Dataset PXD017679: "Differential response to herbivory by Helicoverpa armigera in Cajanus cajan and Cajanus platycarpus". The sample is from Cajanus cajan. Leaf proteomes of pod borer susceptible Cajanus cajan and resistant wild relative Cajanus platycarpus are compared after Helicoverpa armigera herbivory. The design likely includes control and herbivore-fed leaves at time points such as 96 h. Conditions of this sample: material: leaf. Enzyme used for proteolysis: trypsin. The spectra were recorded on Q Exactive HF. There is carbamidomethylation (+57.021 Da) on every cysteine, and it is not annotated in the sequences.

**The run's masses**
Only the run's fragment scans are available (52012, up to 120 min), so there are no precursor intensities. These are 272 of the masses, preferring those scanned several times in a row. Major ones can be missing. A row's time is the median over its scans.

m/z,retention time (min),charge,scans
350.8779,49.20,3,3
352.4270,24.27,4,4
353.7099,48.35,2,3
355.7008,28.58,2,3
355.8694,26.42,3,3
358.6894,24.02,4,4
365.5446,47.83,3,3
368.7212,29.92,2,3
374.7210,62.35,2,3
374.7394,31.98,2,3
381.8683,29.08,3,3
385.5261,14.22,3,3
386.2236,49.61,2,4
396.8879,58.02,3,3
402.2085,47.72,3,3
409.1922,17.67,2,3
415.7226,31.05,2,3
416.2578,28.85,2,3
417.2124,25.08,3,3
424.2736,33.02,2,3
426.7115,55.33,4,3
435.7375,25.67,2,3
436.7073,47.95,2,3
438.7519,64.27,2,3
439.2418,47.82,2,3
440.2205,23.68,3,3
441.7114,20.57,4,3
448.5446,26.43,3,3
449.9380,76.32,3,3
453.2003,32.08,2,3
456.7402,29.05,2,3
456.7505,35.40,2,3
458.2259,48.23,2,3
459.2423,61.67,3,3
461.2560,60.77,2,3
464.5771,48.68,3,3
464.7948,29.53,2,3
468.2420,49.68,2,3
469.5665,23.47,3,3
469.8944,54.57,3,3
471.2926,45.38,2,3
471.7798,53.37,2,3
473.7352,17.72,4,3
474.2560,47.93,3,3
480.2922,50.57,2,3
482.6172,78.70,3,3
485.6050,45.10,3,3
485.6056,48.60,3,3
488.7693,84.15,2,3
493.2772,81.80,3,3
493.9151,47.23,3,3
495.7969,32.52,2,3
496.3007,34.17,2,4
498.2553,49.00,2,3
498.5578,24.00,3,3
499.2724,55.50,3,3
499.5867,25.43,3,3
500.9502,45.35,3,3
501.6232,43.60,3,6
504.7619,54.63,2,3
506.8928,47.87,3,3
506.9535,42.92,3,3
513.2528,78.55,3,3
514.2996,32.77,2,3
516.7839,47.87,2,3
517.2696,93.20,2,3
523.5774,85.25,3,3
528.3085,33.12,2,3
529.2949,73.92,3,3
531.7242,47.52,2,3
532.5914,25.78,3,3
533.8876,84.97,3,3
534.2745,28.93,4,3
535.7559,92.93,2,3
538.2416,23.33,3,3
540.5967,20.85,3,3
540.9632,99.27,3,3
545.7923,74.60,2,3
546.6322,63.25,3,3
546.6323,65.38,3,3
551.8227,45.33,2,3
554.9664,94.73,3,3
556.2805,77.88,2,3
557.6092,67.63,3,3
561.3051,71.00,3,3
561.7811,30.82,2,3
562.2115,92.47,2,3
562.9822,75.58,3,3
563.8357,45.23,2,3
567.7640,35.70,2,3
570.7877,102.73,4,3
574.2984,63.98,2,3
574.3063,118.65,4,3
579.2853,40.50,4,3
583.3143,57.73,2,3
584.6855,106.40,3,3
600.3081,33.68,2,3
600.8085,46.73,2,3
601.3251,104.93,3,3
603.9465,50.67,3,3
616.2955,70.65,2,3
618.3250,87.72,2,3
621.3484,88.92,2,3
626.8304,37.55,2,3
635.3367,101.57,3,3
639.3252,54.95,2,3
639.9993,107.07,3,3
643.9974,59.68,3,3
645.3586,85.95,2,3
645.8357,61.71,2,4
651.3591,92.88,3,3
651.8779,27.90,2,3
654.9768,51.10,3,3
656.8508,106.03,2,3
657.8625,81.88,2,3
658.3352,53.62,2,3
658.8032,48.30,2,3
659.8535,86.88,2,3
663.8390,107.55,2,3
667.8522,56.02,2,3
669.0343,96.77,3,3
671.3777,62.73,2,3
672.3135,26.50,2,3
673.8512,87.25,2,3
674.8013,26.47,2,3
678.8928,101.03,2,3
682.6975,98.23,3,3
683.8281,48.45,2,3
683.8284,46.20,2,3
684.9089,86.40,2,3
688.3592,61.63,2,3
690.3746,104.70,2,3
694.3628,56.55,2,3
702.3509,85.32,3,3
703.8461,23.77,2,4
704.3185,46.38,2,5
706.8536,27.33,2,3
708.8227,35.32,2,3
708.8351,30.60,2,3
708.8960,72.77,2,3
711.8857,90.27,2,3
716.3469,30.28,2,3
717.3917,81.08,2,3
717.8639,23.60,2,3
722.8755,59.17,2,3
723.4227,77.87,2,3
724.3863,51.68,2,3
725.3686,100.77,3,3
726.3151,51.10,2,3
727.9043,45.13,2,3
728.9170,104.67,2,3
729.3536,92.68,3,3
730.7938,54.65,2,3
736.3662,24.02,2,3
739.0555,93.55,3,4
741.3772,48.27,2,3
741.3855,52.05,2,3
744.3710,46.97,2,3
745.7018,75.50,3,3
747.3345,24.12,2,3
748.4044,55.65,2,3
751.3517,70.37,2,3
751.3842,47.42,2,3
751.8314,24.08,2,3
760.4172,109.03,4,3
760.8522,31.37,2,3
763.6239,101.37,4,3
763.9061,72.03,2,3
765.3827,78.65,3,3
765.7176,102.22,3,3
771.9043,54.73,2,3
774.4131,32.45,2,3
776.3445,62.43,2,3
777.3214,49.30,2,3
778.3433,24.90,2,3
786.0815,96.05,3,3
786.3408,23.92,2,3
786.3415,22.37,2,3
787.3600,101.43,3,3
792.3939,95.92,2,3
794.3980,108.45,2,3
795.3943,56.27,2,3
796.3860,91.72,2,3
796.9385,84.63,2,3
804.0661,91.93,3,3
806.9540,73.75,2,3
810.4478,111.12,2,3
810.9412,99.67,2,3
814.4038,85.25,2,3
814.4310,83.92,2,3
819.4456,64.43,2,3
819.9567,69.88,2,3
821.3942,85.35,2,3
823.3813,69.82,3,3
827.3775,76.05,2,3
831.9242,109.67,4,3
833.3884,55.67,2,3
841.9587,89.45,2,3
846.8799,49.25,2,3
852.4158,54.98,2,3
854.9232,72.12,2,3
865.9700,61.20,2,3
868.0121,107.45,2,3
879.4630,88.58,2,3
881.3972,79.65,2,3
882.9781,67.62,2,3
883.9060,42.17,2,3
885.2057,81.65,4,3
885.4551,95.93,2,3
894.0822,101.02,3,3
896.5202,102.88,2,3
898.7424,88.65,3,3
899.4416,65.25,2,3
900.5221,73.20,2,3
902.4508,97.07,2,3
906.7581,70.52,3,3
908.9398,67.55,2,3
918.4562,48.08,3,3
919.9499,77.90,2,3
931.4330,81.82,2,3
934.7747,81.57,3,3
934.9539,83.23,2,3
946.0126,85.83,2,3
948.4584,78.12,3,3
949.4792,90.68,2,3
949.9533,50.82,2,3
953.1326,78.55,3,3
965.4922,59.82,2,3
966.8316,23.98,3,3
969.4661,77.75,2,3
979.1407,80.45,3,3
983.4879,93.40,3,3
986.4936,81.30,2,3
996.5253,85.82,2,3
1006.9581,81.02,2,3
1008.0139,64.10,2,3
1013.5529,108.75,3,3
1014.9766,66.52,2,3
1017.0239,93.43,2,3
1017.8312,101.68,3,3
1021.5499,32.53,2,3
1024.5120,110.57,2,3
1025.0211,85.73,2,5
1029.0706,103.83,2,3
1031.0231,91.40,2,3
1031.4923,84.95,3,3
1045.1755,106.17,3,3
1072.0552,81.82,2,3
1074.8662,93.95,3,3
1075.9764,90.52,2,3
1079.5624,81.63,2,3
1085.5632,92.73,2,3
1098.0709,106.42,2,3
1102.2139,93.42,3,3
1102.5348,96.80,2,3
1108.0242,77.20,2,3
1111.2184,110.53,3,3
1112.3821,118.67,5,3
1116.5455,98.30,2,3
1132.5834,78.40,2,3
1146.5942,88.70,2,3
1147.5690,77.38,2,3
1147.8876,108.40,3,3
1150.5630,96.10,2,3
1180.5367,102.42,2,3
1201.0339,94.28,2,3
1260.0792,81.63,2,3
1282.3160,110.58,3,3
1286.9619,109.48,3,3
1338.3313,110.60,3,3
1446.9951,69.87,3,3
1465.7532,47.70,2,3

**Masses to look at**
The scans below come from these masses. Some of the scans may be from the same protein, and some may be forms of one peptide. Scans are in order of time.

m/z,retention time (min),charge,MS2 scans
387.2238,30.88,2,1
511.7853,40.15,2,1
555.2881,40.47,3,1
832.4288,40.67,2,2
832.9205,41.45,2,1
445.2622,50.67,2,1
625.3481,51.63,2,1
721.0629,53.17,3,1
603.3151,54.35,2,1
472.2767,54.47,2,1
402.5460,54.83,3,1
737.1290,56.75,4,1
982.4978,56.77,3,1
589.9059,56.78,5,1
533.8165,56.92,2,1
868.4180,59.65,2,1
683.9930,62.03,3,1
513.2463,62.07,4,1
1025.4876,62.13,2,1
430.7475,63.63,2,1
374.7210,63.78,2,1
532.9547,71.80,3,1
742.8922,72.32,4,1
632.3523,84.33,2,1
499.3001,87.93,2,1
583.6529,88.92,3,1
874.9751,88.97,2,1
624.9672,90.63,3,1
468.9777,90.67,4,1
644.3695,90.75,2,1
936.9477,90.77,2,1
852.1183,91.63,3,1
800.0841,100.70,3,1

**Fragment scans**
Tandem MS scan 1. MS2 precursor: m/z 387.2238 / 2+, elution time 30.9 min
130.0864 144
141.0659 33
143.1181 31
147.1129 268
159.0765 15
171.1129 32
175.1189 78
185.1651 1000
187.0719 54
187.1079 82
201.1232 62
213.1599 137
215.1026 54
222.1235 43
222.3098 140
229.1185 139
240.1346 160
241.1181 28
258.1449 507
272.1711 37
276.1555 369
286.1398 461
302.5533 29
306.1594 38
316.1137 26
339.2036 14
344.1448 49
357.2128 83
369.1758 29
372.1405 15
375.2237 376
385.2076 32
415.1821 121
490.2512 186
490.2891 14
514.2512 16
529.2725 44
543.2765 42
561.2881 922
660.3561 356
Possible identities:
#1 LVADVEK	99%
Protein: Glutamate decarboxylase (KK1_020202, A0A151U9H9)
Ions assigned: 130.0864 is y1-NH3, 143.1181 is int(VA-CO), 147.1129 is y1, 159.0765 is int(AD-CO), 171.1129 is int(VA), 185.1651 is a2, 187.0719 is int(AD), 187.1079 is int(DV-CO), 201.1232 is int(VE-CO), 213.1599 is b2, 215.1026 is int(DV), 229.1185 is int(VE), 258.1449 is y2-H2O, 276.1555 is y2, 286.1398 is int(VAD), 344.1448 is int(DVE), 357.2128 is y3-H2O, 375.2237 is y3, 385.2076 is int(VADV), 415.1821 is int(ADVE), 490.2512 is y4, 543.2765 is y5-H2O, 561.2881 is y5, 660.3561 is y6

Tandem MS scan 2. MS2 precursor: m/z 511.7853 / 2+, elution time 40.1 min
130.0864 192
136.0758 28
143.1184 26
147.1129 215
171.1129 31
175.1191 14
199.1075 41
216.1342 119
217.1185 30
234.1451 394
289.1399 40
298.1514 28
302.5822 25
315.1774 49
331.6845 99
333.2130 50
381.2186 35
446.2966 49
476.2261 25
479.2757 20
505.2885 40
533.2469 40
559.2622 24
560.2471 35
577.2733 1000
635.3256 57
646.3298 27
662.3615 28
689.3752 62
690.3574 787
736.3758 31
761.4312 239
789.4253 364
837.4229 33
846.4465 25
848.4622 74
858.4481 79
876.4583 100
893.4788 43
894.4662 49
Possible identities:
#1 TGRFDIVSK	99%
Protein: Glutamate decarboxylase (KK1_020202, A0A151U9H9)
Ions assigned: 130.0864 is y1-NH3, 147.1129 is y1, 216.1342 is y2-H2O, 217.1185 is y2-NH3, 234.1451 is y2, 289.1399 is b5^2, 298.1514 is b3-NH3, 315.1774 is b3, 333.2130 is y3, 446.2966 is y4, 476.2261 is int(GRFD), 559.2622 is b5-H2O, 560.2471 is b5-NH3, 577.2733 is b5, 662.3615 is a6, 690.3574 is b6, 761.4312 is a7, 789.4253 is b7, 848.4622 is a8, 858.4481 is b8-H2O, 876.4583 is b8

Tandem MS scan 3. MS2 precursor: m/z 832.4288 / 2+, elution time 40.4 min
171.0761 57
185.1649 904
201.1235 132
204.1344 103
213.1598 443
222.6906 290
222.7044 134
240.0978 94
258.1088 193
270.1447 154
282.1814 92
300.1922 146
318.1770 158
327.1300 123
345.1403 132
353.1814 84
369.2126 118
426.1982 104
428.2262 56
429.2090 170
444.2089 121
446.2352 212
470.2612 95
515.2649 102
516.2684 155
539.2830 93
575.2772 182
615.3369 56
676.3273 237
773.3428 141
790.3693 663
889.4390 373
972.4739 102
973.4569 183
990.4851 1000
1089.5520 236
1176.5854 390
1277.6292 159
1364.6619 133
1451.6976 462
Possible identities:
#1 VISSTSVTVNTEQNGK	99%
Protein: Glutamate decarboxylase (KK1_020202, A0A151U9H9)
Ions assigned: 185.1649 is a2, 201.1235 is int(IS), 204.1344 is y2, 213.1598 is b2, 240.0978 is int(EQ-H2O), 258.1088 is int(EQ), 282.1814 is b3-H2O, 300.1922 is b3, 318.1770 is y3, 327.1300 is int(NTE-H2O), 345.1403 is int(NTE), 369.2126 is b4-H2O, 428.2262 is y4-H2O, 429.2090 is y4-NH3, 444.2089 is int(VNTE), 446.2352 is y4, 470.2612 is b5-H2O, 575.2772 is y5, 676.3273 is y6, 773.3428 is y7-NH3, 790.3693 is y7, 889.4390 is y8, 972.4739 is y9-H2O, 973.4569 is y9-NH3, 990.4851 is y9, 1089.5520 is y10, 1176.5854 is y11, 1277.6292 is y12, 1364.6619 is y13, 1451.6976 is y14

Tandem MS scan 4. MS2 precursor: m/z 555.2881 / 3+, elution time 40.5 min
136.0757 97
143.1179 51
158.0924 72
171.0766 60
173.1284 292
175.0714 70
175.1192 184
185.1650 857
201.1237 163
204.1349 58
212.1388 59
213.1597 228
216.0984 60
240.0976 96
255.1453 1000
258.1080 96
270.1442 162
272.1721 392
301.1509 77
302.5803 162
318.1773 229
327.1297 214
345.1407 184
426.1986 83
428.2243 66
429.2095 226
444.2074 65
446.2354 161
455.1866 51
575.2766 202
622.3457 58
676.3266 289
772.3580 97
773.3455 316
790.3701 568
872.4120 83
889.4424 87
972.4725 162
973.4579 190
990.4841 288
Same neutral mass as scan 3, in a different charge state and at about the same time. The peaks in common include scan 3's y2, y3, y4, y5, y6, y7, y8 and y9.
Possible identities:
#1 VISSTSVTVNTEQNGK	99%
Protein: Glutamate decarboxylase (KK1_020202, A0A151U9H9)
Ions assigned: 173.1284 is int(IS-CO), 175.0714 is int(SS), 185.1650 is a2, 201.1237 is int(IS), 204.1349 is y2, 213.1597 is b2, 216.0984 is int(NT), 240.0976 is int(EQ-H2O), 258.1080 is int(EQ), 301.1509 is y3-NH3, 318.1773 is y3, 327.1297 is int(NTE-H2O), 345.1407 is int(NTE), 428.2243 is y4-H2O, 429.2095 is y4-NH3, 444.2074 is int(VNTE), 446.2354 is y4, 575.2766 is y5, 676.3266 is y6, 772.3580 is y7-H2O, 773.3455 is y7-NH3, 790.3701 is y7, 872.4120 is y8-NH3, 889.4424 is y8, 972.4725 is y9-H2O, 973.4579 is y9-NH3, 990.4841 is y9

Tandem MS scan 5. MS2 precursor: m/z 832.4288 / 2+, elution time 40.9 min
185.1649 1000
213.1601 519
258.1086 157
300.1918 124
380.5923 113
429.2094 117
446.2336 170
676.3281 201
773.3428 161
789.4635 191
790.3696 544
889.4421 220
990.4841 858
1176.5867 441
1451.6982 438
The same precursor as scan 3. Shared peaks include scan 3's b3, y4, y6, y7, y8, y9, y11 and y14.
Possible identities:
#1 VISSTSVTVNTEQNGK	99%
Protein: Glutamate decarboxylase (KK1_020202, A0A151U9H9)
Ions assigned: 185.1649 is a2, 213.1601 is b2, 258.1086 is int(EQ), 300.1918 is b3, 429.2094 is y4-NH3, 446.2336 is y4, 676.3281 is y6, 773.3428 is y7-NH3, 790.3696 is y7, 889.4421 is y8, 990.4841 is y9, 1176.5867 is y11, 1451.6982 is y14

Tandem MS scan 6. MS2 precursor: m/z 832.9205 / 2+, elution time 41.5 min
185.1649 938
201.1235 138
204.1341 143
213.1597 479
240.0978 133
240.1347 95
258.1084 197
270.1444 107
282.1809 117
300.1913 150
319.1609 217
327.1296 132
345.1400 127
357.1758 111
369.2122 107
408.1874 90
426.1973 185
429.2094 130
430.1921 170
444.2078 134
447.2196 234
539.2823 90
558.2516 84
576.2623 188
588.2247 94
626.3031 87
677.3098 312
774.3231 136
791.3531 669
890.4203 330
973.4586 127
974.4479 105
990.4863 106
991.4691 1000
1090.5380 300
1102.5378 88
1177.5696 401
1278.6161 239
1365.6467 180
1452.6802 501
Against scan 3, this peptide measures about 0.98 Da heavier. The peaks in common include that scan's b2, b3 and y2. Shifted by that mass: that scan's y3 to 319.1609, y4 to 447.2196, y5 to 576.2623, y6 to 677.3098, y7 to 791.3531.
Possible identities:
#1 VISSTSVTVNTEQN[+0.9840]GK	99%
Protein: Glutamate decarboxylase (KK1_020202, A0A151U9H9)
Ions assigned: 185.1649 is a2, 201.1235 is int(IS), 204.1341 is y2, 213.1597 is b2, 240.0978 is int(EQ-H2O), 258.1084 is int(EQ), 282.1809 is b3-H2O, 300.1913 is b3, 319.1609 is y3, 327.1296 is int(NTE-H2O), 345.1400 is int(NTE), 369.2122 is b4-H2O, 429.2094 is y4-H2O, 430.1921 is y4-NH3, 444.2078 is int(VNTE), 447.2196 is y4, 558.2516 is y5-H2O, 576.2623 is y5, 677.3098 is y6, 774.3231 is y7-NH3, 791.3531 is y7, 890.4203 is y8, 973.4586 is y9-H2O, 974.4479 is y9-NH3, 991.4691 is y9, 1090.5380 is y10, 1177.5696 is y11, 1278.6161 is y12, 1365.6467 is y13, 1452.6802 is y14

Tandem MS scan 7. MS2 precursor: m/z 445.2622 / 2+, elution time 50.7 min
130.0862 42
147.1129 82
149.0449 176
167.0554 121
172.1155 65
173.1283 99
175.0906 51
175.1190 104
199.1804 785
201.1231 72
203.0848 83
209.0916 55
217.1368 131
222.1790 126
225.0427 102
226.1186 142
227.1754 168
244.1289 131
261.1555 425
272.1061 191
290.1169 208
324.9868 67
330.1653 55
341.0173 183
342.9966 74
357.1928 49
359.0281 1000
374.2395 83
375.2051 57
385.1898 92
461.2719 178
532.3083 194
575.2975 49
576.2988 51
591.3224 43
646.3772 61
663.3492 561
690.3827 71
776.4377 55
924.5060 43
Possible identities:
#1 LIMASLNK	50%
#2 LIMASINK	50%
The I/L forms fit the peaks equally well.
Protein: Glutamate decarboxylase (KK1_020202, A0A151U9H9)
Ions assigned (best match): 130.0862 is y1-NH3, 147.1129 is y1, 173.1283 is int(SL-CO), 175.0906 is int(MA-CO), 199.1804 is a2, 201.1231 is int(SL), 203.0848 is int(MA), 227.1754 is b2, 244.1289 is y2-NH3, 261.1555 is y2, 272.1061 is int(MAS-H2O), 290.1169 is int(MAS), 374.2395 is y3, 461.2719 is y4, 532.3083 is y5, 663.3492 is y6, 776.4377 is y7

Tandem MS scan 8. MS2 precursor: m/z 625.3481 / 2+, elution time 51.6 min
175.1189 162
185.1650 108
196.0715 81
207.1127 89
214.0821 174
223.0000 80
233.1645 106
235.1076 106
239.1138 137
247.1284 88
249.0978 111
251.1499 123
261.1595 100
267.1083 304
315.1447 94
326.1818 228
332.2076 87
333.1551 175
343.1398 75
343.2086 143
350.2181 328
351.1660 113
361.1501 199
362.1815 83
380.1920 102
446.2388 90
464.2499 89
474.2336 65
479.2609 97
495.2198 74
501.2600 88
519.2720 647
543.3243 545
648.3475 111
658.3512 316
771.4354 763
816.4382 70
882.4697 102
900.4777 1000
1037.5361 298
Possible identities:
#1 VLHELDSLPAR	99%
Protein: Glutamate decarboxylase (KK1_020202, A0A151U9H9)
Ions assigned: 175.1189 is y1, 185.1650 is a2, 239.1138 is int(HE-CO), 249.0978 is int(HE-H2O), 251.1499 is int(LH), 267.1083 is int(HE), 326.1818 is y3-NH3, 332.2076 is b3-H2O, 343.2086 is y3, 350.2181 is b3, 362.1815 is int(LHE-H2O), 380.1920 is int(LHE), 479.2609 is b4, 495.2198 is int(HELD), 519.2720 is y9^2, 543.3243 is y5, 658.3512 is y6, 771.4354 is y7, 882.4697 is y8-H2O, 900.4777 is y8, 1037.5361 is y9

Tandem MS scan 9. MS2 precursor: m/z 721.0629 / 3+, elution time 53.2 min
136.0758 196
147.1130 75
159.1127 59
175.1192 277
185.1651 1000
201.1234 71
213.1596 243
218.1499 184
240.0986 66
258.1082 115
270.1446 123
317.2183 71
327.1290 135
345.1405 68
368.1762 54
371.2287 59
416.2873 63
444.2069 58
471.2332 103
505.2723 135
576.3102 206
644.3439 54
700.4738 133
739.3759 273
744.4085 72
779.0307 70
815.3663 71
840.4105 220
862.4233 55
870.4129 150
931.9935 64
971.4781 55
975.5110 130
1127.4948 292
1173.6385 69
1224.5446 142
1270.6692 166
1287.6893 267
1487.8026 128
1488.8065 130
Against scan 6, the neutral mass is about 496.34 Da heavier. Recurring here: that scan's b2. Shifted by that mass: scan 6's y2 to 700.4738 (y7 here), y6 to 1173.6385 (y11 here), y7 to 1287.6893 (y12 here), y9 to 1487.8026 (y14 here).
Possible identities:
#1 VISSTSVTVNTEQN[+0.9840]GKVVVAK	85%
Protein: Glutamate decarboxylase (KK1_020202, A0A151U9H9)
Ions assigned: 147.1130 is y1, 159.1127 is y3^2, 185.1651 is a2, 201.1234 is y2-NH3, 213.1596 is b2, 218.1499 is y2, 240.0986 is int(EQ-H2O), 258.1082 is int(EQ), 317.2183 is y3, 327.1290 is int(NTE-H2O), 345.1405 is int(NTE), 416.2873 is y4, 444.2069 is int(VNTE), 644.3439 is y12^2, 700.4738 is y7, 744.4085 is y14^2, 1173.6385 is y11, 1270.6692 is y12-NH3, 1287.6893 is y12, 1487.8026 is y14, 1488.8065 is y14+i

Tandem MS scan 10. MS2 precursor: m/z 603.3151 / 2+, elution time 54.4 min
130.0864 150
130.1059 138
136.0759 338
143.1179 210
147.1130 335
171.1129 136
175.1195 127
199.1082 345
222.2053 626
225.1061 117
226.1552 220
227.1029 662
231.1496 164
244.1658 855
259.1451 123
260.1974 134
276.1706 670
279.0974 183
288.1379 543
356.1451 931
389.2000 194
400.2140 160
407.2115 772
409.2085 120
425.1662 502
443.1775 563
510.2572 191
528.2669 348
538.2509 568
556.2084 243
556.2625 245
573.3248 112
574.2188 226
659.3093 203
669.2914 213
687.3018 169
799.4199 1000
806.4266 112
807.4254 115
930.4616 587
Possible identities:
#1 FKMPEESIPK	99%
Protein: Glutamate decarboxylase (KK1_020202, A0A151U9H9)
Ions assigned: 130.0864 is y1-NH3, 147.1130 is y1, 226.1552 is y2-H2O, 244.1658 is y2, 259.1451 is b2-NH3, 276.1706 is b2, 356.1451 is int(PEE), 389.2000 is b3-H2O, 400.2140 is y7^2, 407.2115 is b3, 443.1775 is int(PEES), 556.2625 is int(PEESI), 573.3248 is y5, 799.4199 is y7, 930.4616 is y8

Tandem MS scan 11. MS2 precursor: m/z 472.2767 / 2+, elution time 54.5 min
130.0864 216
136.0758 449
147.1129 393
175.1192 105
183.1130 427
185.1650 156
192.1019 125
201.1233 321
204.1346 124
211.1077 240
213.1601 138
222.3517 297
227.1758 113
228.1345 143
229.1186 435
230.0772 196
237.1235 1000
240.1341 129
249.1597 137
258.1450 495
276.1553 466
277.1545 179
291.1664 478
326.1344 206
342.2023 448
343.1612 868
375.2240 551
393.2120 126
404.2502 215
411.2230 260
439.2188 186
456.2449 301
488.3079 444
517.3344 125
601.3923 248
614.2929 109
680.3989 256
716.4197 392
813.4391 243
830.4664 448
Possible identities:
#1 LNDLLVEK	99%
Protein: Glutamate decarboxylase (KK1_020202, A0A151U9H9)
Ions assigned: 130.0864 is y1-NH3, 147.1129 is y1, 185.1650 is int(LV-CO), 201.1233 is int(DL-CO), 211.1077 is b2-NH3, 213.1601 is int(LV), 227.1758 is int(LL), 228.1345 is b2, 229.1186 is int(DL), 230.0772 is int(ND), 258.1450 is y2-H2O, 276.1553 is y2, 326.1344 is b3-NH3, 342.2023 is int(DLL), 343.1612 is b3, 375.2240 is y3, 439.2188 is b4-NH3, 456.2449 is b4, 488.3079 is y4, 601.3923 is y5, 716.4197 is y6, 813.4391 is y7-NH3, 830.4664 is y7

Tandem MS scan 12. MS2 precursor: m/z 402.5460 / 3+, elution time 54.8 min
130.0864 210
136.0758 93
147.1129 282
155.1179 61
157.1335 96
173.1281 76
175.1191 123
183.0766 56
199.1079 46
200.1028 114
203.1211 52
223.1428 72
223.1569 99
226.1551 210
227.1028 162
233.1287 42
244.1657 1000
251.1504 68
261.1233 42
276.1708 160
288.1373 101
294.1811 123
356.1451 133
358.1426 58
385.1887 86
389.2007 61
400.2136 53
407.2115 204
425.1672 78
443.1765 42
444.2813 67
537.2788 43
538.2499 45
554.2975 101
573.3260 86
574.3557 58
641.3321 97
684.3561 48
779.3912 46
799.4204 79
Same neutral mass as scan 10, in a different charge state and at about the same time. The peaks in common include that scan's b2, b3, y1, y2, y5, y7 and y7^2.
Possible identities:
#1 FKMPEESIPK	99%
Protein: Glutamate decarboxylase (KK1_020202, A0A151U9H9)
Ions assigned: 130.0864 is y1-NH3, 147.1129 is y1, 199.1079 is int(PE-CO), 226.1551 is y2-H2O, 227.1028 is int(PE), 244.1657 is y2, 276.1708 is b2, 356.1451 is int(PEE), 358.1426 is int(MPE), 389.2007 is b3-H2O, 400.2136 is y7^2, 407.2115 is b3, 443.1765 is int(PEES), 444.2813 is y4, 573.3260 is y5, 684.3561 is y6-H2O, 799.4204 is y7

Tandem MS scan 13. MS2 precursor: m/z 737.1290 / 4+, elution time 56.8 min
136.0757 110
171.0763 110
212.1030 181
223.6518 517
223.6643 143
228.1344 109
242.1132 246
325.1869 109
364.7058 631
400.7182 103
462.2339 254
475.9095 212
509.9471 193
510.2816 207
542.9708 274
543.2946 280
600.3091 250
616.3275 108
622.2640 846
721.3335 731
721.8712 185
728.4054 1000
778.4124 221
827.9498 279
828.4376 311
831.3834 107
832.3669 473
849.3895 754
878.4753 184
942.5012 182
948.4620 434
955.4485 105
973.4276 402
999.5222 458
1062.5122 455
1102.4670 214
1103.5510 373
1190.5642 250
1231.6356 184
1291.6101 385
Possible identities:
#1 RKEEGKPYDKPNIVTGANVQVCWEK	99%
Protein: Glutamate decarboxylase (KK1_020202, A0A151U9H9)
Ions assigned: 136.0757 is immonium Y, 212.1030 is int(PN), 228.1344 is int(NI), 325.1869 is int(PNI), 364.7058 is b6^2, 462.2339 is y3, 543.2946 is b4, 600.3091 is b5, 616.3275 is b10^2, 622.2640 is y4, 721.3335 is y5, 721.8712 is b12^2, 728.4054 is b6, 778.4124 is b13^2, 827.9498 is b14^2, 831.3834 is y6-H2O, 832.3669 is y6-NH3, 849.3895 is y6, 878.4753 is b15^2, 942.5012 is b17^2, 948.4620 is y7, 999.5222 is b18^2, 1062.5122 is y8, 1103.5510 is b9, 1190.5642 is y10, 1231.6356 is b10, 1291.6101 is y11

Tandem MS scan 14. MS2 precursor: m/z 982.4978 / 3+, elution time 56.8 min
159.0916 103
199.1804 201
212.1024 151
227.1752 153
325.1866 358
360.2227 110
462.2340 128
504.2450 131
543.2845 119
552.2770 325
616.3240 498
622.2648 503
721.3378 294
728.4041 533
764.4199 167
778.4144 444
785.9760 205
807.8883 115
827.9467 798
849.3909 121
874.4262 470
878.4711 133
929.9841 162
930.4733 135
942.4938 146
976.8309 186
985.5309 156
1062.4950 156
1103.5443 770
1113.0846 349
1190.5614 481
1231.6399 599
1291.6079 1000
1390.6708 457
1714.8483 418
Same neutral mass as scan 13, at another charge and at about the same time. The peaks in common include scan 13's b17^2, y3, y4, y5, y6, y8, y10 and y11.
Possible identities:
#1 RKEEGKPYDKPNIVTGANVQVCWEK	90%
Protein: Glutamate decarboxylase (KK1_020202, A0A151U9H9)
Ions assigned: 159.0916 is immonium W, 212.1024 is int(PN), 325.1866 is int(PNI), 462.2340 is y3, 504.2450 is int(KPYD), 543.2845 is b4, 552.2770 is b9^2, 616.3240 is b10^2, 622.2648 is y4, 721.3378 is y5, 728.4041 is b6, 778.4144 is b13^2, 827.9467 is b14^2, 849.3909 is y6, 878.4711 is b15^2, 930.4733 is y24^3, 942.4938 is b17^2, 976.8309 is parent-NH3^3, 1062.4950 is y8, 1103.5443 is b9, 1113.0846 is b20^2, 1190.5614 is y10, 1231.6399 is b10, 1291.6079 is y11, 1390.6708 is y12, 1714.8483 is y15

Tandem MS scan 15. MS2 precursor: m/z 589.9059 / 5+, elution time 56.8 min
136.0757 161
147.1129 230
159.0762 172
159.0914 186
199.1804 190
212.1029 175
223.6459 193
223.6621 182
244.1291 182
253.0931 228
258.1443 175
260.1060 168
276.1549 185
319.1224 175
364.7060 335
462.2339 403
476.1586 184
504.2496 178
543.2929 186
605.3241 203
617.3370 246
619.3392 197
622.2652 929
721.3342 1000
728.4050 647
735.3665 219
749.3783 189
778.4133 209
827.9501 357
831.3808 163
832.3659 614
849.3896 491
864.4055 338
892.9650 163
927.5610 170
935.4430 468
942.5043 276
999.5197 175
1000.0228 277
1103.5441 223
The same neutral mass as scan 13, in a different charge state and at about the same time. The peaks in common include scan 13's b13^2, b14^2, b17^2, b18^2, y3, y4, y5 and y6.
Possible identities:
#1 RKEEGKPYDKPNIVTGANVQVCWEK	99%
Protein: Glutamate decarboxylase (KK1_020202, A0A151U9H9)
Ions assigned: 136.0757 is immonium Y, 147.1129 is y1, 159.0762 is int(TG), 159.0914 is immonium W, 212.1029 is int(PN), 244.1291 is int(DK), 258.1443 is y2-H2O, 260.1060 is int(VC), 276.1549 is y2, 364.7060 is b6^2, 462.2339 is y3, 476.1586 is int(CWE), 543.2929 is b4, 622.2652 is y4, 721.3342 is y5, 728.4050 is b6, 778.4133 is b13^2, 827.9501 is b14^2, 831.3808 is y6-H2O, 832.3659 is y6-NH3, 849.3896 is y6, 942.5043 is b17^2, 999.5197 is b18^2, 1000.0228 is b18^2+i, 1103.5441 is b9

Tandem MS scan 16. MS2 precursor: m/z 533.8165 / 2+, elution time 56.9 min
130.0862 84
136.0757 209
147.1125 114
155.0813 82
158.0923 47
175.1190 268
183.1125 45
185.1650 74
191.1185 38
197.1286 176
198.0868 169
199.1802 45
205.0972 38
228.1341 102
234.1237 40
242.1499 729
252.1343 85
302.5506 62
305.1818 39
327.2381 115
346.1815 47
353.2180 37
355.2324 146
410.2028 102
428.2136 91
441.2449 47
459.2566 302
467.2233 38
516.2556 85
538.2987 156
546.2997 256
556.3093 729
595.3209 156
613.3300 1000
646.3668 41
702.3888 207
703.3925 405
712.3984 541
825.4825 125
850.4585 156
Possible identities:
#1 GALLVGPPGTGK	99%
Protein: AAA+ ATPase domain-containing protein (KK1_021842, A0A151TMD0)
Ions assigned: 130.0862 is y1-NH3, 147.1125 is y1, 155.0813 is int(GP), 242.1499 is b3, 252.1343 is int(GPP), 305.1818 is y3, 327.2381 is a4, 355.2324 is b4, 410.2028 is int(PPGTG), 441.2449 is y5-H2O, 459.2566 is y5, 538.2987 is y6-H2O, 556.3093 is y6, 595.3209 is y7-H2O, 613.3300 is y7, 712.3984 is y8, 825.4825 is y9

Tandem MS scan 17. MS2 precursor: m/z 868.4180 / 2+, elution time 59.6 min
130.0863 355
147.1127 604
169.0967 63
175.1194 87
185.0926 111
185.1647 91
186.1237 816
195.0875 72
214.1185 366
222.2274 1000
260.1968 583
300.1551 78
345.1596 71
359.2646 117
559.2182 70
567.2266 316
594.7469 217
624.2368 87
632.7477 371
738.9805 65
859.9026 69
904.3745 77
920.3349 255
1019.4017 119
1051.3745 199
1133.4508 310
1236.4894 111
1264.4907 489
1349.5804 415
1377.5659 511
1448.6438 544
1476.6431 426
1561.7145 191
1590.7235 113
Possible identities:
#1 NVMENCRDNMIVLK	99%
Protein: Glutamate decarboxylase (KK1_020202, A0A151U9H9)
Ions assigned: 130.0863 is y1-NH3, 147.1127 is y1, 186.1237 is a2, 214.1185 is b2, 260.1968 is y2, 345.1596 is b3, 359.2646 is y3, 567.2266 is b9^2, 624.2368 is b10-NH3^2, 632.7477 is b10^2, 859.9026 is parent-NH3^2, 904.3745 is b7, 1019.4017 is b8, 1133.4508 is b9, 1236.4894 is a10, 1264.4907 is b10, 1349.5804 is a11, 1377.5659 is b11, 1448.6438 is a12, 1476.6431 is b12

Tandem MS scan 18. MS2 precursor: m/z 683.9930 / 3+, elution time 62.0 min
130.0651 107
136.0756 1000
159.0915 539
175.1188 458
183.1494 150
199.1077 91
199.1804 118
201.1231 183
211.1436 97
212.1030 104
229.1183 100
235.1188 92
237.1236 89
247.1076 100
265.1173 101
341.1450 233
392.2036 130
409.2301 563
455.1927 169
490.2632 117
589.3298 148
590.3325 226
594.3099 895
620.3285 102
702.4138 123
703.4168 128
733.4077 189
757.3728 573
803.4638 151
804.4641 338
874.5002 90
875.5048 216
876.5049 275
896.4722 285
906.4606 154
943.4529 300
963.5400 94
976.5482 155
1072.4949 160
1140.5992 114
Possible identities:
#1 LKDISEYEEWYGQPHR	90%
Protein: Semialdehyde dehydrogenase NAD-binding domain-containing protein (KK1_011930, A0A151TF51)
Ions assigned: 136.0756 is immonium Y, 159.0915 is immonium W, 175.1188 is y1, 201.1231 is int(IS), 229.1183 is int(DI), 235.1188 is int(PH), 392.2036 is y3-NH3, 409.2301 is y3, 594.3099 is y5, 757.3728 is y6, 943.4529 is y7, 1072.4949 is y8

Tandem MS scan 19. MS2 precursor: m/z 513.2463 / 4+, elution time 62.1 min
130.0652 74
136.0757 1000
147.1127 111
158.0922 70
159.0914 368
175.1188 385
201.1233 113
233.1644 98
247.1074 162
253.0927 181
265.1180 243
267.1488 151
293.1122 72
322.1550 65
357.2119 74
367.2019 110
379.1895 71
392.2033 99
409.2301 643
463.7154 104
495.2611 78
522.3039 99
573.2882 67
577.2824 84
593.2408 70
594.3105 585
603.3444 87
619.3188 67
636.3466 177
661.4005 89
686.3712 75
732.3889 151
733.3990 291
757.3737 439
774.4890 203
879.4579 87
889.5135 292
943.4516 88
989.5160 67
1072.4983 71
The same neutral mass as scan 18, at another charge and at about the same time. Recurring here: that scan's y1, y3, y5, y6, y7 and y8.
Possible identities:
#1 LKDISEYEEWYGQPHR	99%
Protein: Semialdehyde dehydrogenase NAD-binding domain-containing protein (KK1_011930, A0A151TF51)
Ions assigned: 136.0757 is immonium Y, 158.0922 is y1-NH3, 159.0914 is immonium W, 175.1188 is y1, 201.1233 is int(IS), 265.1180 is int(EY-CO), 293.1122 is int(EY), 357.2119 is b3, 379.1895 is y6^2, 392.2033 is y3-NH3, 409.2301 is y3, 463.7154 is y7-NH3^2, 577.2824 is y5-NH3, 594.3105 is y5, 686.3712 is b6, 757.3737 is y6, 943.4516 is y7, 1072.4983 is y8

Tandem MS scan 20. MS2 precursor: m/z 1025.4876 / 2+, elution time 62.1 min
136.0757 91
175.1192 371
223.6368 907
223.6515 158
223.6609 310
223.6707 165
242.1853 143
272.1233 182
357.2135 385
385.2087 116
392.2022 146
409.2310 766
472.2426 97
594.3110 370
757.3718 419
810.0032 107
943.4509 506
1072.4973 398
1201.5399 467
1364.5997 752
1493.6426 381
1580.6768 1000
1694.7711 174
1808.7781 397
The same neutral mass as scan 18, at another charge and at about the same time. The peaks in common include that scan's y1, y3, y5, y6, y7 and y8.
Possible identities:
#1 LKDISEYEEWYGQPHR	99%
Protein: Semialdehyde dehydrogenase NAD-binding domain-containing protein (KK1_011930, A0A151TF51)
Ions assigned: 136.0757 is immonium Y, 175.1192 is y1, 242.1853 is b2, 357.2135 is b3, 392.2022 is y3-NH3, 409.2310 is y3, 594.3110 is y5, 757.3718 is y6, 943.4509 is y7, 1072.4973 is y8, 1201.5399 is y9, 1364.5997 is y10, 1493.6426 is y11, 1580.6768 is y12, 1808.7781 is y14

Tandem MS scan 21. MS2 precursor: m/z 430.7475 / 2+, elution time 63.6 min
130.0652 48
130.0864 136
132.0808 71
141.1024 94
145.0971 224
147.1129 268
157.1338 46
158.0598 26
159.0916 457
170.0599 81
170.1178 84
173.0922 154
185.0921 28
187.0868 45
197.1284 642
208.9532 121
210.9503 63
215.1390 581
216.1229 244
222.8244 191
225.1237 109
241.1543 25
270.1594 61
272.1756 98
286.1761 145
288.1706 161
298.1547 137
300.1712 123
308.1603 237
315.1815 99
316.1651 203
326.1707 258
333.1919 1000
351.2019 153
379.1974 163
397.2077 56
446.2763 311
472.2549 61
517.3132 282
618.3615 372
Possible identities:
#1 EITAIWK	98%
Protein: Glutamate decarboxylase (KK1_020202, A0A151U9H9)
Ions assigned: 130.0864 is y1-NH3, 145.0971 is int(TA-CO), 147.1129 is y1, 159.0916 is immonium W, 173.0922 is int(TA), 215.1390 is a2, 225.1237 is b2-H2O, 272.1756 is int(IW-CO), 286.1761 is int(ITA), 300.1712 is int(IW), 315.1815 is y2-H2O, 316.1651 is y2-NH3, 326.1707 is b3-H2O, 333.1919 is y2, 397.2077 is b4-H2O, 446.2763 is y3, 472.2549 is int(TAIW), 517.3132 is y4, 618.3615 is y5

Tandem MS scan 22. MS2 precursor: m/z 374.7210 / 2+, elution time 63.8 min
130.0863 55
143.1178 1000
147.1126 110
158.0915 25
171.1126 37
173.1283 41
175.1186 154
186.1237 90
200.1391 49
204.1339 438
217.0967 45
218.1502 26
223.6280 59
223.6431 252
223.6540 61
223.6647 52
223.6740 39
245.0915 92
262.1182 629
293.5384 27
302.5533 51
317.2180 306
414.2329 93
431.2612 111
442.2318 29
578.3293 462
Possible identities:
#1 GIFNIGK	90%
Protein: AAA+ ATPase domain-containing protein (KK1_021842, A0A151TMD0)
Ions assigned: 130.0863 is y1-NH3, 143.1178 is a2, 147.1126 is y1, 171.1126 is b2, 186.1237 is y2-H2O, 204.1339 is y2, 262.1182 is int(FN), 317.2180 is y3, 414.2329 is y4-NH3, 431.2612 is y4, 578.3293 is y5

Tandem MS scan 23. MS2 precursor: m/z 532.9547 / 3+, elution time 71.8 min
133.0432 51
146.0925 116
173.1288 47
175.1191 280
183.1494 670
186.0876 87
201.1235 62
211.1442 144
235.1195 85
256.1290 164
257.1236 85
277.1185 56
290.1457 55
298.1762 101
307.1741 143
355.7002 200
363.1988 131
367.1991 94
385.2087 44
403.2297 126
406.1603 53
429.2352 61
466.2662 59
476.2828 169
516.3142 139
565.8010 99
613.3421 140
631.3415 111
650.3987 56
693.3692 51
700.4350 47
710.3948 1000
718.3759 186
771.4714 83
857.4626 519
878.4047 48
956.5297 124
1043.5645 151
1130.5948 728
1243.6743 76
Possible identities:
#1 AGQPISSVFPHLSTR	99%
Protein: Semialdehyde dehydrogenase NAD-binding domain-containing protein (KK1_011930, A0A151TF51)
Ions assigned: 173.1288 is int(IS-CO), 175.1191 is y1, 183.1494 is int(PI-CO), 186.0876 is int(GQ), 201.1235 is int(IS), 211.1442 is int(PI), 235.1195 is int(PH), 257.1236 is b3, 298.1762 is int(PIS), 307.1741 is y5^2, 355.7002 is y6^2, 363.1988 is y3, 385.2087 is int(PISS), 429.2352 is y7^2, 476.2828 is y4, 565.8010 is y10^2, 613.3421 is y5, 693.3692 is y6-NH3, 710.3948 is y6, 857.4626 is y7, 956.5297 is y8, 1043.5645 is y9, 1130.5948 is y10, 1243.6743 is y11
Probably mixed in: AKFEELCSDLLDR, charge 3, m/z 532.60; its peaks: 290.1457 is y2, 403.2297 is y3, 516.3142 is y4, 631.3415 is y5, 718.3759 is b6, 878.4047 is b7

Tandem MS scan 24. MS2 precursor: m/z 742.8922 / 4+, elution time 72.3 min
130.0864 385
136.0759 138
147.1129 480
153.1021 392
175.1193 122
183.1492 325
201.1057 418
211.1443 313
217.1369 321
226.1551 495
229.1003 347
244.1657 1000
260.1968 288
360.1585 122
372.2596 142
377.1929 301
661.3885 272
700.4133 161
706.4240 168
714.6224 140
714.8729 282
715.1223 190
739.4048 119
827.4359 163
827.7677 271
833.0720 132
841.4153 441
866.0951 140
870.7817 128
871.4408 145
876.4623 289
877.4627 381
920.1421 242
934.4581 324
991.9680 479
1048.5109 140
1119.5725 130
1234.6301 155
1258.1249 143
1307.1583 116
Possible identities: not identified

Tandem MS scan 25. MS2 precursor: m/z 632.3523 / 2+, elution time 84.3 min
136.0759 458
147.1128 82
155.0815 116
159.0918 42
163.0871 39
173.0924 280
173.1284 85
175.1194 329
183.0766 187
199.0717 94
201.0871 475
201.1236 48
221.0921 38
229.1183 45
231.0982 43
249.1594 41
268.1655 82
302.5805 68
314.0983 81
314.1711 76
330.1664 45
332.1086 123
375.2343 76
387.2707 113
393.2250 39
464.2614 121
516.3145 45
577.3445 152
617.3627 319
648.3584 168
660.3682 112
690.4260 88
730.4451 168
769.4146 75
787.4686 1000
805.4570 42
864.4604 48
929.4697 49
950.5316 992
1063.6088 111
Possible identities:
#1 EAIYGLTEVLR	99%
Protein: Semialdehyde dehydrogenase NAD-binding domain-containing protein (KK1_011930, A0A151TF51)
Ions assigned: 136.0759 is immonium Y, 173.0924 is a2, 175.1194 is y1, 183.0766 is b2-H2O, 201.0871 is b2, 201.1236 is int(EV-CO), 221.0921 is int(YG), 229.1183 is int(EV), 231.0982 is int(TE), 314.1711 is b3, 330.1664 is int(TEV), 387.2707 is y3, 516.3145 is y4, 617.3627 is y5, 730.4451 is y6, 787.4686 is y7, 950.5316 is y8, 1063.6088 is y9

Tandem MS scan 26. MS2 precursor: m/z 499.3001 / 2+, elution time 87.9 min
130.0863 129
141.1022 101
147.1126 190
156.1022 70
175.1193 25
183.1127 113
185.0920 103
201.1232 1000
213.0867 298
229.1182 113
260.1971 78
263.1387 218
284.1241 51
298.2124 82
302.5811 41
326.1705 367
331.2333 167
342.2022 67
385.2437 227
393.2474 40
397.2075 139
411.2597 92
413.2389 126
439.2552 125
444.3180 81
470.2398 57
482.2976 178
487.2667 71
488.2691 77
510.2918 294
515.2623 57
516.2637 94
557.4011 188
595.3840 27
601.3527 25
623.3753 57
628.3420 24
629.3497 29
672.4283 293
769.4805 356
Possible identities:
#1 DLPDLIAIK	99%
Protein: Semialdehyde dehydrogenase NAD-binding domain-containing protein (KK1_011930, A0A151TF51)
Ions assigned: 130.0863 is y1-NH3, 147.1126 is y1, 185.0920 is int(PD-CO), 201.1232 is a2, 213.0867 is int(PD), 229.1182 is b2, 260.1971 is y2, 298.2124 is int(LIA), 326.1705 is b3, 331.2333 is y3, 342.2022 is int(DLI), 385.2437 is y7^2, 413.2389 is int(DLIA), 439.2552 is int(LPDL), 444.3180 is y4, 510.2918 is int(PDLIA), 557.4011 is y5, 623.3753 is int(PDLIAI), 672.4283 is y6, 769.4805 is y7

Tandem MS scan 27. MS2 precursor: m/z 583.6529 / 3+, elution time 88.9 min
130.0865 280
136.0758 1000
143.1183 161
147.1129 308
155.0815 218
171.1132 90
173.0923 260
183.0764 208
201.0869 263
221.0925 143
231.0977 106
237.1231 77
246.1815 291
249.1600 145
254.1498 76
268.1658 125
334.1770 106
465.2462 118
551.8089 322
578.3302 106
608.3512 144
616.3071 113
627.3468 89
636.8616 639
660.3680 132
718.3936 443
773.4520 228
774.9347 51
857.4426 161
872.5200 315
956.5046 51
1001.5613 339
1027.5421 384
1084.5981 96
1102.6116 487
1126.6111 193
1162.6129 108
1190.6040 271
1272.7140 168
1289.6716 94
Compared with scan 25, the neutral mass is about 485.25 Da heavier. Recurring here: scan 25's b2. Moved by the same mass: that scan's y1 to 660.3680 (y5 here), y3 to 872.5200 (y7 here), y4 to 1001.5613 (y8 here), y5 to 1102.6116 (y9 here), y7 to 1272.7140 (y11 here).
Possible identities:
#1 EAIYGLTEVLREEVK	99%
Protein: Semialdehyde dehydrogenase NAD-binding domain-containing protein (KK1_011930, A0A151TF51)
Ions assigned: 130.0865 is y1-NH3, 136.0758 is immonium Y, 143.1183 is int(GL-CO), 147.1129 is y1, 171.1132 is int(GL), 173.0923 is a2, 183.0764 is b2-H2O, 201.0869 is b2, 221.0925 is int(YG), 231.0977 is int(TE), 246.1815 is y2, 334.1770 is int(IYG), 551.8089 is y9^2, 608.3512 is y10^2, 636.8616 is y11^2, 660.3680 is y5, 718.3936 is y12^2, 773.4520 is y6, 774.9347 is y13^2, 872.5200 is y7, 1001.5613 is y8, 1084.5981 is y9-H2O, 1102.6116 is y9, 1272.7140 is y11

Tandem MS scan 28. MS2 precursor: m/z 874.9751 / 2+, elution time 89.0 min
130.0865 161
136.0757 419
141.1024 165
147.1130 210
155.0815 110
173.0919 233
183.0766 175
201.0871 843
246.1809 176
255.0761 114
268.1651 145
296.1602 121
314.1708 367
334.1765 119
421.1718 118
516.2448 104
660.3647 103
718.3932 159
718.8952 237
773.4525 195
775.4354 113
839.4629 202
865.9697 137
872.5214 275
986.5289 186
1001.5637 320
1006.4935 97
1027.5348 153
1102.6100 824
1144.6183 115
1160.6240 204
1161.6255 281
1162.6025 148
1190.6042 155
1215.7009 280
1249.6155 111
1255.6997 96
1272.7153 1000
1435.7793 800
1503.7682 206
Same neutral mass as scan 27, in a different charge state and at about the same time. The peaks in common include that scan's y2, y5, y6, y7, y8, y9, y11 and y12^2.
Possible identities:
#1 EAIYGLTEVLREEVK	99%
Protein: Semialdehyde dehydrogenase NAD-binding domain-containing protein (KK1_011930, A0A151TF51)
Ions assigned: 130.0865 is y1-NH3, 136.0757 is immonium Y, 147.1130 is y1, 173.0919 is a2, 183.0766 is b2-H2O, 201.0871 is b2, 246.1809 is y2, 296.1602 is b3-H2O, 314.1708 is b3, 334.1765 is int(IYG), 516.2448 is b5-H2O, 660.3647 is y5, 718.3932 is y12^2, 718.8952 is y12^2+i, 773.4525 is y6, 865.9697 is parent-H2O^2, 872.5214 is y7, 1001.5637 is y8, 1102.6100 is y9, 1215.7009 is y10, 1255.6997 is y11-NH3, 1272.7153 is y11, 1435.7793 is y12, 1503.7682 is b13

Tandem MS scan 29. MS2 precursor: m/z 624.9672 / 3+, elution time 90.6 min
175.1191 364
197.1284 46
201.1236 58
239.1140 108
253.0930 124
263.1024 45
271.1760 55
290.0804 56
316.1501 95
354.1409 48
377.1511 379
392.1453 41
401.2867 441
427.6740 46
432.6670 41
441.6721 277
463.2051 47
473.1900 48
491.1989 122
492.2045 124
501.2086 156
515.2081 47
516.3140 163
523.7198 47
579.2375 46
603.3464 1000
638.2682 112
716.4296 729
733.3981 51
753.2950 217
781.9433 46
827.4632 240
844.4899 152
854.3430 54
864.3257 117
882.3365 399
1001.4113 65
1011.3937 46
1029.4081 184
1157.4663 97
Possible identities:
#1 DHTHFDEFQISDLLR	99%
Protein: Glutamate decarboxylase (KK1_020202, A0A151U9H9)
Ions assigned: 175.1191 is y1, 201.1236 is int(IS), 239.1140 is int(HT), 253.0930 is b2, 263.1024 is int(FD), 271.1760 is y2-NH3, 316.1501 is int(ISD), 354.1409 is b3, 377.1511 is b6^2, 392.1453 is int(FDE), 401.2867 is y3, 432.6670 is b7-H2O^2, 441.6721 is b7^2, 463.2051 is a4, 473.1900 is b4-H2O, 491.1989 is b4, 501.2086 is int(THFD), 515.2081 is b8^2, 516.3140 is y4, 579.2375 is b9^2, 603.3464 is y5, 638.2682 is b5, 716.4296 is y6, 753.2950 is b6, 827.4632 is y7-NH3, 844.4899 is y7, 854.3430 is a7, 864.3257 is b7-H2O, 882.3365 is b7, 1001.4113 is a8, 1011.3937 is b8-H2O, 1029.4081 is b8, 1157.4663 is b9

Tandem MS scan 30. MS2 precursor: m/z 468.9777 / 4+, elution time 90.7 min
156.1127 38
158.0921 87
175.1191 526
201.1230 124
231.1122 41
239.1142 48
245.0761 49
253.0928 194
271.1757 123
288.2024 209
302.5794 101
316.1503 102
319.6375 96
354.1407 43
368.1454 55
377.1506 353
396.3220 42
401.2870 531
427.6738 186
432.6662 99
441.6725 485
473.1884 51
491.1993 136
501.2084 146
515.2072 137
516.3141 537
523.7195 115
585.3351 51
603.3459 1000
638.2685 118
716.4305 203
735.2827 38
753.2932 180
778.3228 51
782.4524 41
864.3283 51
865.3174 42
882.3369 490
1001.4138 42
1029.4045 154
Same neutral mass as scan 29, at another charge and at about the same time. Recurring here: that scan's b7^2, b8, b8^2, y1, y3, y4, y5 and y6.
Possible identities:
#1 DHTHFDEFQISDLLR	99%
Protein: Glutamate decarboxylase (KK1_020202, A0A151U9H9)
Ions assigned: 158.0921 is y1-NH3, 175.1191 is y1, 201.1230 is int(IS), 239.1142 is int(HT), 245.0761 is int(DE), 253.0928 is b2, 271.1757 is y2-NH3, 288.2024 is y2, 316.1503 is int(ISD), 319.6375 is b5^2, 354.1407 is b3, 368.1454 is b6-H2O^2, 377.1506 is b6^2, 401.2870 is y3, 432.6662 is b7-H2O^2, 441.6725 is b7^2, 473.1884 is b4-H2O, 491.1993 is b4, 501.2084 is int(THFD), 515.2072 is b8^2, 516.3141 is y4, 585.3351 is y5-H2O, 603.3459 is y5, 638.2685 is b5, 716.4305 is y6, 735.2827 is b6-H2O, 753.2932 is b6, 864.3283 is b7-H2O, 882.3369 is b7, 1001.4138 is a8, 1029.4045 is b8

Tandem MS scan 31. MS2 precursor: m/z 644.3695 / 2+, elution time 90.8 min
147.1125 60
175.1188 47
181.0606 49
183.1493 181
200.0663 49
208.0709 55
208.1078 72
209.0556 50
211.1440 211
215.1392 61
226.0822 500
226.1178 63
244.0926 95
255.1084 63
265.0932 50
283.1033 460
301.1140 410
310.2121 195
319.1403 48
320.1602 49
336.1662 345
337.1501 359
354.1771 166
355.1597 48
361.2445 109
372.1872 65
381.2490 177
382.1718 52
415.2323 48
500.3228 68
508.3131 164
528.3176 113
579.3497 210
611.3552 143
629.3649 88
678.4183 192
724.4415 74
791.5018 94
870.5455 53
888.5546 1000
Possible identities:
#1 ENGVPLVAFTLK	99%
Protein: Glutamate decarboxylase (KK1_020202, A0A151U9H9)
Ions assigned: 147.1125 is y1, 183.1493 is int(PL-CO), 211.1440 is int(PL), 215.1392 is int(TL), 226.0822 is b2-H2O, 244.0926 is b2, 283.1033 is b3-H2O, 301.1140 is b3, 310.2121 is int(VPL), 320.1602 is int(AFT), 361.2445 is y3, 381.2490 is int(PLVA), 382.1718 is b4-H2O, 508.3131 is y4, 528.3176 is int(PLVAF), 579.3497 is y5, 629.3649 is int(PLVAFT), 678.4183 is y6, 791.5018 is y7, 870.5455 is y8-H2O, 888.5546 is y8

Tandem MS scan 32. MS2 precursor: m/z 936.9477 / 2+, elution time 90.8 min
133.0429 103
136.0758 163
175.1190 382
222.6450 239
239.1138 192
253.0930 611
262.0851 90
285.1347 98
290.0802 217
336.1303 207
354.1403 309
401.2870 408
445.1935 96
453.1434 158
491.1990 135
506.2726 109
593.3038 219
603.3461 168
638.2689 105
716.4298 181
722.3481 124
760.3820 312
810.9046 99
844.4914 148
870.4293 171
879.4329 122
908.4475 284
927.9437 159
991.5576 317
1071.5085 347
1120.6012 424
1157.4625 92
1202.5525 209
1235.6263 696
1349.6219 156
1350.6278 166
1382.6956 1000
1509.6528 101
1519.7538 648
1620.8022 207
The same neutral mass as scan 30, at another charge and at about the same time. The peaks in common include scan 30's b2, b3, b4, b5, y1, y3, y5 and y6.
Possible identities:
#1 DHTHFDEFQISDLLR	99%
Protein: Glutamate decarboxylase (KK1_020202, A0A151U9H9)
Ions assigned: 175.1190 is y1, 239.1138 is int(HT), 253.0930 is b2, 285.1347 is int(HF), 336.1303 is b3-H2O, 354.1403 is b3, 401.2870 is y3, 491.1990 is b4, 603.3461 is y5, 638.2689 is b5, 716.4298 is y6, 760.3820 is y12^2, 810.9046 is y13^2, 844.4914 is y7, 870.4293 is y14-H2O^2, 879.4329 is y14^2, 927.9437 is parent-H2O^2, 991.5576 is y8, 1120.6012 is y9, 1157.4625 is b9, 1235.6263 is y10, 1382.6956 is y11, 1519.7538 is y12, 1620.8022 is y13

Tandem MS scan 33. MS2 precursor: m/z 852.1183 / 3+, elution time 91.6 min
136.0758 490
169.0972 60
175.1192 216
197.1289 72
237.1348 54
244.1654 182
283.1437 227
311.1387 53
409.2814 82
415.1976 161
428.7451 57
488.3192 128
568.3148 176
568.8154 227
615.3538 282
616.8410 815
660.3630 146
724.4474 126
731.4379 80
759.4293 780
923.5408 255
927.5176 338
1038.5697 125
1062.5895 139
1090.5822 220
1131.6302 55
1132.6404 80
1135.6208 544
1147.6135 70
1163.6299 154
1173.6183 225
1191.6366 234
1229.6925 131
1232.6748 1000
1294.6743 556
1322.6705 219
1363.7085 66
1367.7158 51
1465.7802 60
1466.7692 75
Possible identities:
#1 RFGWIVPAYTMPPDAQHVTVLR	99%
Protein: Glutamate decarboxylase (KK1_020202, A0A151U9H9)
Ions assigned: 136.0758 is immonium Y, 169.0972 is int(PA), 175.1192 is y1, 197.1289 is int(VP), 237.1348 is int(HV), 428.7451 is b7^2, 488.3192 is y4, 568.3148 is y10^2, 568.8154 is y10^2+i, 616.8410 is y11^2, 660.3630 is b5, 724.4474 is y6, 731.4379 is a6, 759.4293 is b6, 923.5408 is y8, 927.5176 is b8, 1038.5697 is y9, 1062.5895 is a9, 1090.5822 is b9, 1135.6208 is y10, 1163.6299 is a10, 1173.6183 is b10-H2O, 1191.6366 is b10, 1232.6748 is y11, 1294.6743 is a11, 1322.6705 is b11, 1363.7085 is y12

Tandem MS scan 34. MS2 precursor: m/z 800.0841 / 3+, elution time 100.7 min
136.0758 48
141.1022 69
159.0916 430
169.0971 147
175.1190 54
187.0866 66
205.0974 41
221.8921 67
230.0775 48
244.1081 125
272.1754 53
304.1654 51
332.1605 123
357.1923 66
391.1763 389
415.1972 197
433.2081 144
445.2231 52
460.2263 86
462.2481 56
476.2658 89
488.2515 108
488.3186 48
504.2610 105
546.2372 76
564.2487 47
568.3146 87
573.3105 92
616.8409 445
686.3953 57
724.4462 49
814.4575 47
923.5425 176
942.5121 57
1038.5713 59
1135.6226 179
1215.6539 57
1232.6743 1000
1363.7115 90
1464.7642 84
Against scan 33, the neutral mass is about 156.10 Da lighter. The peaks in common include scan 33's y6, y8, y9, y10, y10^2, y11, y11^2 and y12. Moved by the same mass: scan 33's b5 to 504.2610 (b4 here).
Possible identities:
#1 FGWIVPAYTMPPDAQHVTVLR	99%
Protein: Glutamate decarboxylase (KK1_020202, A0A151U9H9)
Ions assigned: 136.0758 is immonium Y, 141.1022 is int(PA-CO), 159.0916 is immonium W, 169.0971 is int(PA), 175.1190 is y1, 187.0866 is b2-H2O, 205.0974 is b2, 244.1081 is int(GW), 332.1605 is int(PAY), 357.1923 is int(GWI), 391.1763 is b3, 433.2081 is int(PAYT), 476.2658 is a4, 488.3186 is y4, 504.2610 is b4, 564.2487 is int(PAYTM), 568.3146 is y10^2, 616.8409 is y11^2, 724.4462 is y6, 923.5425 is y8, 1038.5713 is y9, 1135.6226 is y10, 1215.6539 is y11-NH3, 1232.6743 is y11, 1363.7115 is y12, 1464.7642 is y13
Probably mixed in: DNVGQQINVTCEVQQLLGNNR, charge 3, m/z 800.40; its peaks: 230.0775 is b2, 460.2263 is y4, 573.3105 is y5, 686.3953 is y6, 814.4575 is y7, 942.5121 is y8

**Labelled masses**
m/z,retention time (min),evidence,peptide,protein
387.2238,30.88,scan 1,LVADVEK,Glutamate decarboxylase (A0A151U9H9)
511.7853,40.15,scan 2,TGRFDIVSK,Glutamate decarboxylase (A0A151U9H9)
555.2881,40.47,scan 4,VISSTSVTVNTEQNGK,Glutamate decarboxylase (A0A151U9H9)
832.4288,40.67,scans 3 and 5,VISSTSVTVNTEQNGK,Glutamate decarboxylase (A0A151U9H9)
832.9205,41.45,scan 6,VISSTSVTVNTEQN[+0.9840]GK,Glutamate decarboxylase (A0A151U9H9)
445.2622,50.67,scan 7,LIMASLNK (I or L uncertain),Glutamate decarboxylase (A0A151U9H9)
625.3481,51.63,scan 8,VLHELDSLPAR,Glutamate decarboxylase (A0A151U9H9)
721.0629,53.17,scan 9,VISSTSVTVNTEQN[+0.9840]GKVVVAK,Glutamate decarboxylase (A0A151U9H9)
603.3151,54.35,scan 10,FKMPEESIPK,Glutamate decarboxylase (A0A151U9H9)
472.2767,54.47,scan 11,LNDLLVEK,Glutamate decarboxylase (A0A151U9H9)
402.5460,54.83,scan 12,FKMPEESIPK,Glutamate decarboxylase (A0A151U9H9)
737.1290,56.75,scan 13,RKEEGKPYDKPNIVTGANVQVCWEK,Glutamate decarboxylase (A0A151U9H9)
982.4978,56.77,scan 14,RKEEGKPYDKPNIVTGANVQVCWEK,Glutamate decarboxylase (A0A151U9H9)
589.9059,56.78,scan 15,RKEEGKPYDKPNIVTGANVQVCWEK,Glutamate decarboxylase (A0A151U9H9)
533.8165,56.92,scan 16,GALLVGPPGTGK,AAA+ ATPase domain-containing protein (A0A151TMD0)
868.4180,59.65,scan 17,NVMENCRDNMIVLK,Glutamate decarboxylase (A0A151U9H9)
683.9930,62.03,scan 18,LKDISEYEEWYGQPHR,Semialdehyde dehydrogenase NAD-binding domain-containing protein (A0A151TF51)
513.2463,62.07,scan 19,LKDISEYEEWYGQPHR,Semialdehyde dehydrogenase NAD-binding domain-containing protein (A0A151TF51)
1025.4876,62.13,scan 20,LKDISEYEEWYGQPHR,Semialdehyde dehydrogenase NAD-binding domain-containing protein (A0A151TF51)
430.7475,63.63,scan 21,EITAIWK,Glutamate decarboxylase (A0A151U9H9)
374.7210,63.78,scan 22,GIFNIGK,AAA+ ATPase domain-containing protein (A0A151TMD0)
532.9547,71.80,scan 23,AGQPISSVFPHLSTR,Semialdehyde dehydrogenase NAD-binding domain-containing protein (A0A151TF51)
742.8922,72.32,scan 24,unlabelled,-
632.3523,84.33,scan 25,EAIYGLTEVLR,Semialdehyde dehydrogenase NAD-binding domain-containing protein (A0A151TF51)
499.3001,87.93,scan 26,DLPDLIAIK,Semialdehyde dehydrogenase NAD-binding domain-containing protein (A0A151TF51)
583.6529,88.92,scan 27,EAIYGLTEVLREEVK,Semialdehyde dehydrogenase NAD-binding domain-containing protein (A0A151TF51)
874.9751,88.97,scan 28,EAIYGLTEVLREEVK,Semialdehyde dehydrogenase NAD-binding domain-containing protein (A0A151TF51)
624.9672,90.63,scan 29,DHTHFDEFQISDLLR,Glutamate decarboxylase (A0A151U9H9)
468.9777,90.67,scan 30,DHTHFDEFQISDLLR,Glutamate decarboxylase (A0A151U9H9)
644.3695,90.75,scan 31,ENGVPLVAFTLK,Glutamate decarboxylase (A0A151U9H9)
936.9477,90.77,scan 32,DHTHFDEFQISDLLR,Glutamate decarboxylase (A0A151U9H9)
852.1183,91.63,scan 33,RFGWIVPAYTMPPDAQHVTVLR,Glutamate decarboxylase (A0A151U9H9)
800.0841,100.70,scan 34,FGWIVPAYTMPPDAQHVTVLR,Glutamate decarboxylase (A0A151U9H9)

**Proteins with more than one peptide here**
- Scans 1, 2, 3, 4, 5, 6, 7, 8, 9, 10, 11, 12, 13, 14, 15, 17, 21, 29, 30, 31, 32, 33 and 34: 15 peptides of Glutamate decarboxylase (KK1_020202, A0A151U9H9). These scans cover residues 7-16, 52-59, 122-146, 201-208, 328-341, 347-404, 419-457 and 466-472 of its 489 residues.
- Scans 16 and 22: 2 peptides of AAA+ ATPase domain-containing protein (KK1_021842, A0A151TMD0). These scans cover residues 301-307 and 359-370 of its 804 residues.
- Scans 18, 19, 20, 23, 25, 26, 27 and 28: 5 peptides of Semialdehyde dehydrogenase NAD-binding domain-containing protein (KK1_011930, A0A151TF51). These scans cover residues 7-30, 71-86 and 93-107 of its 200 residues.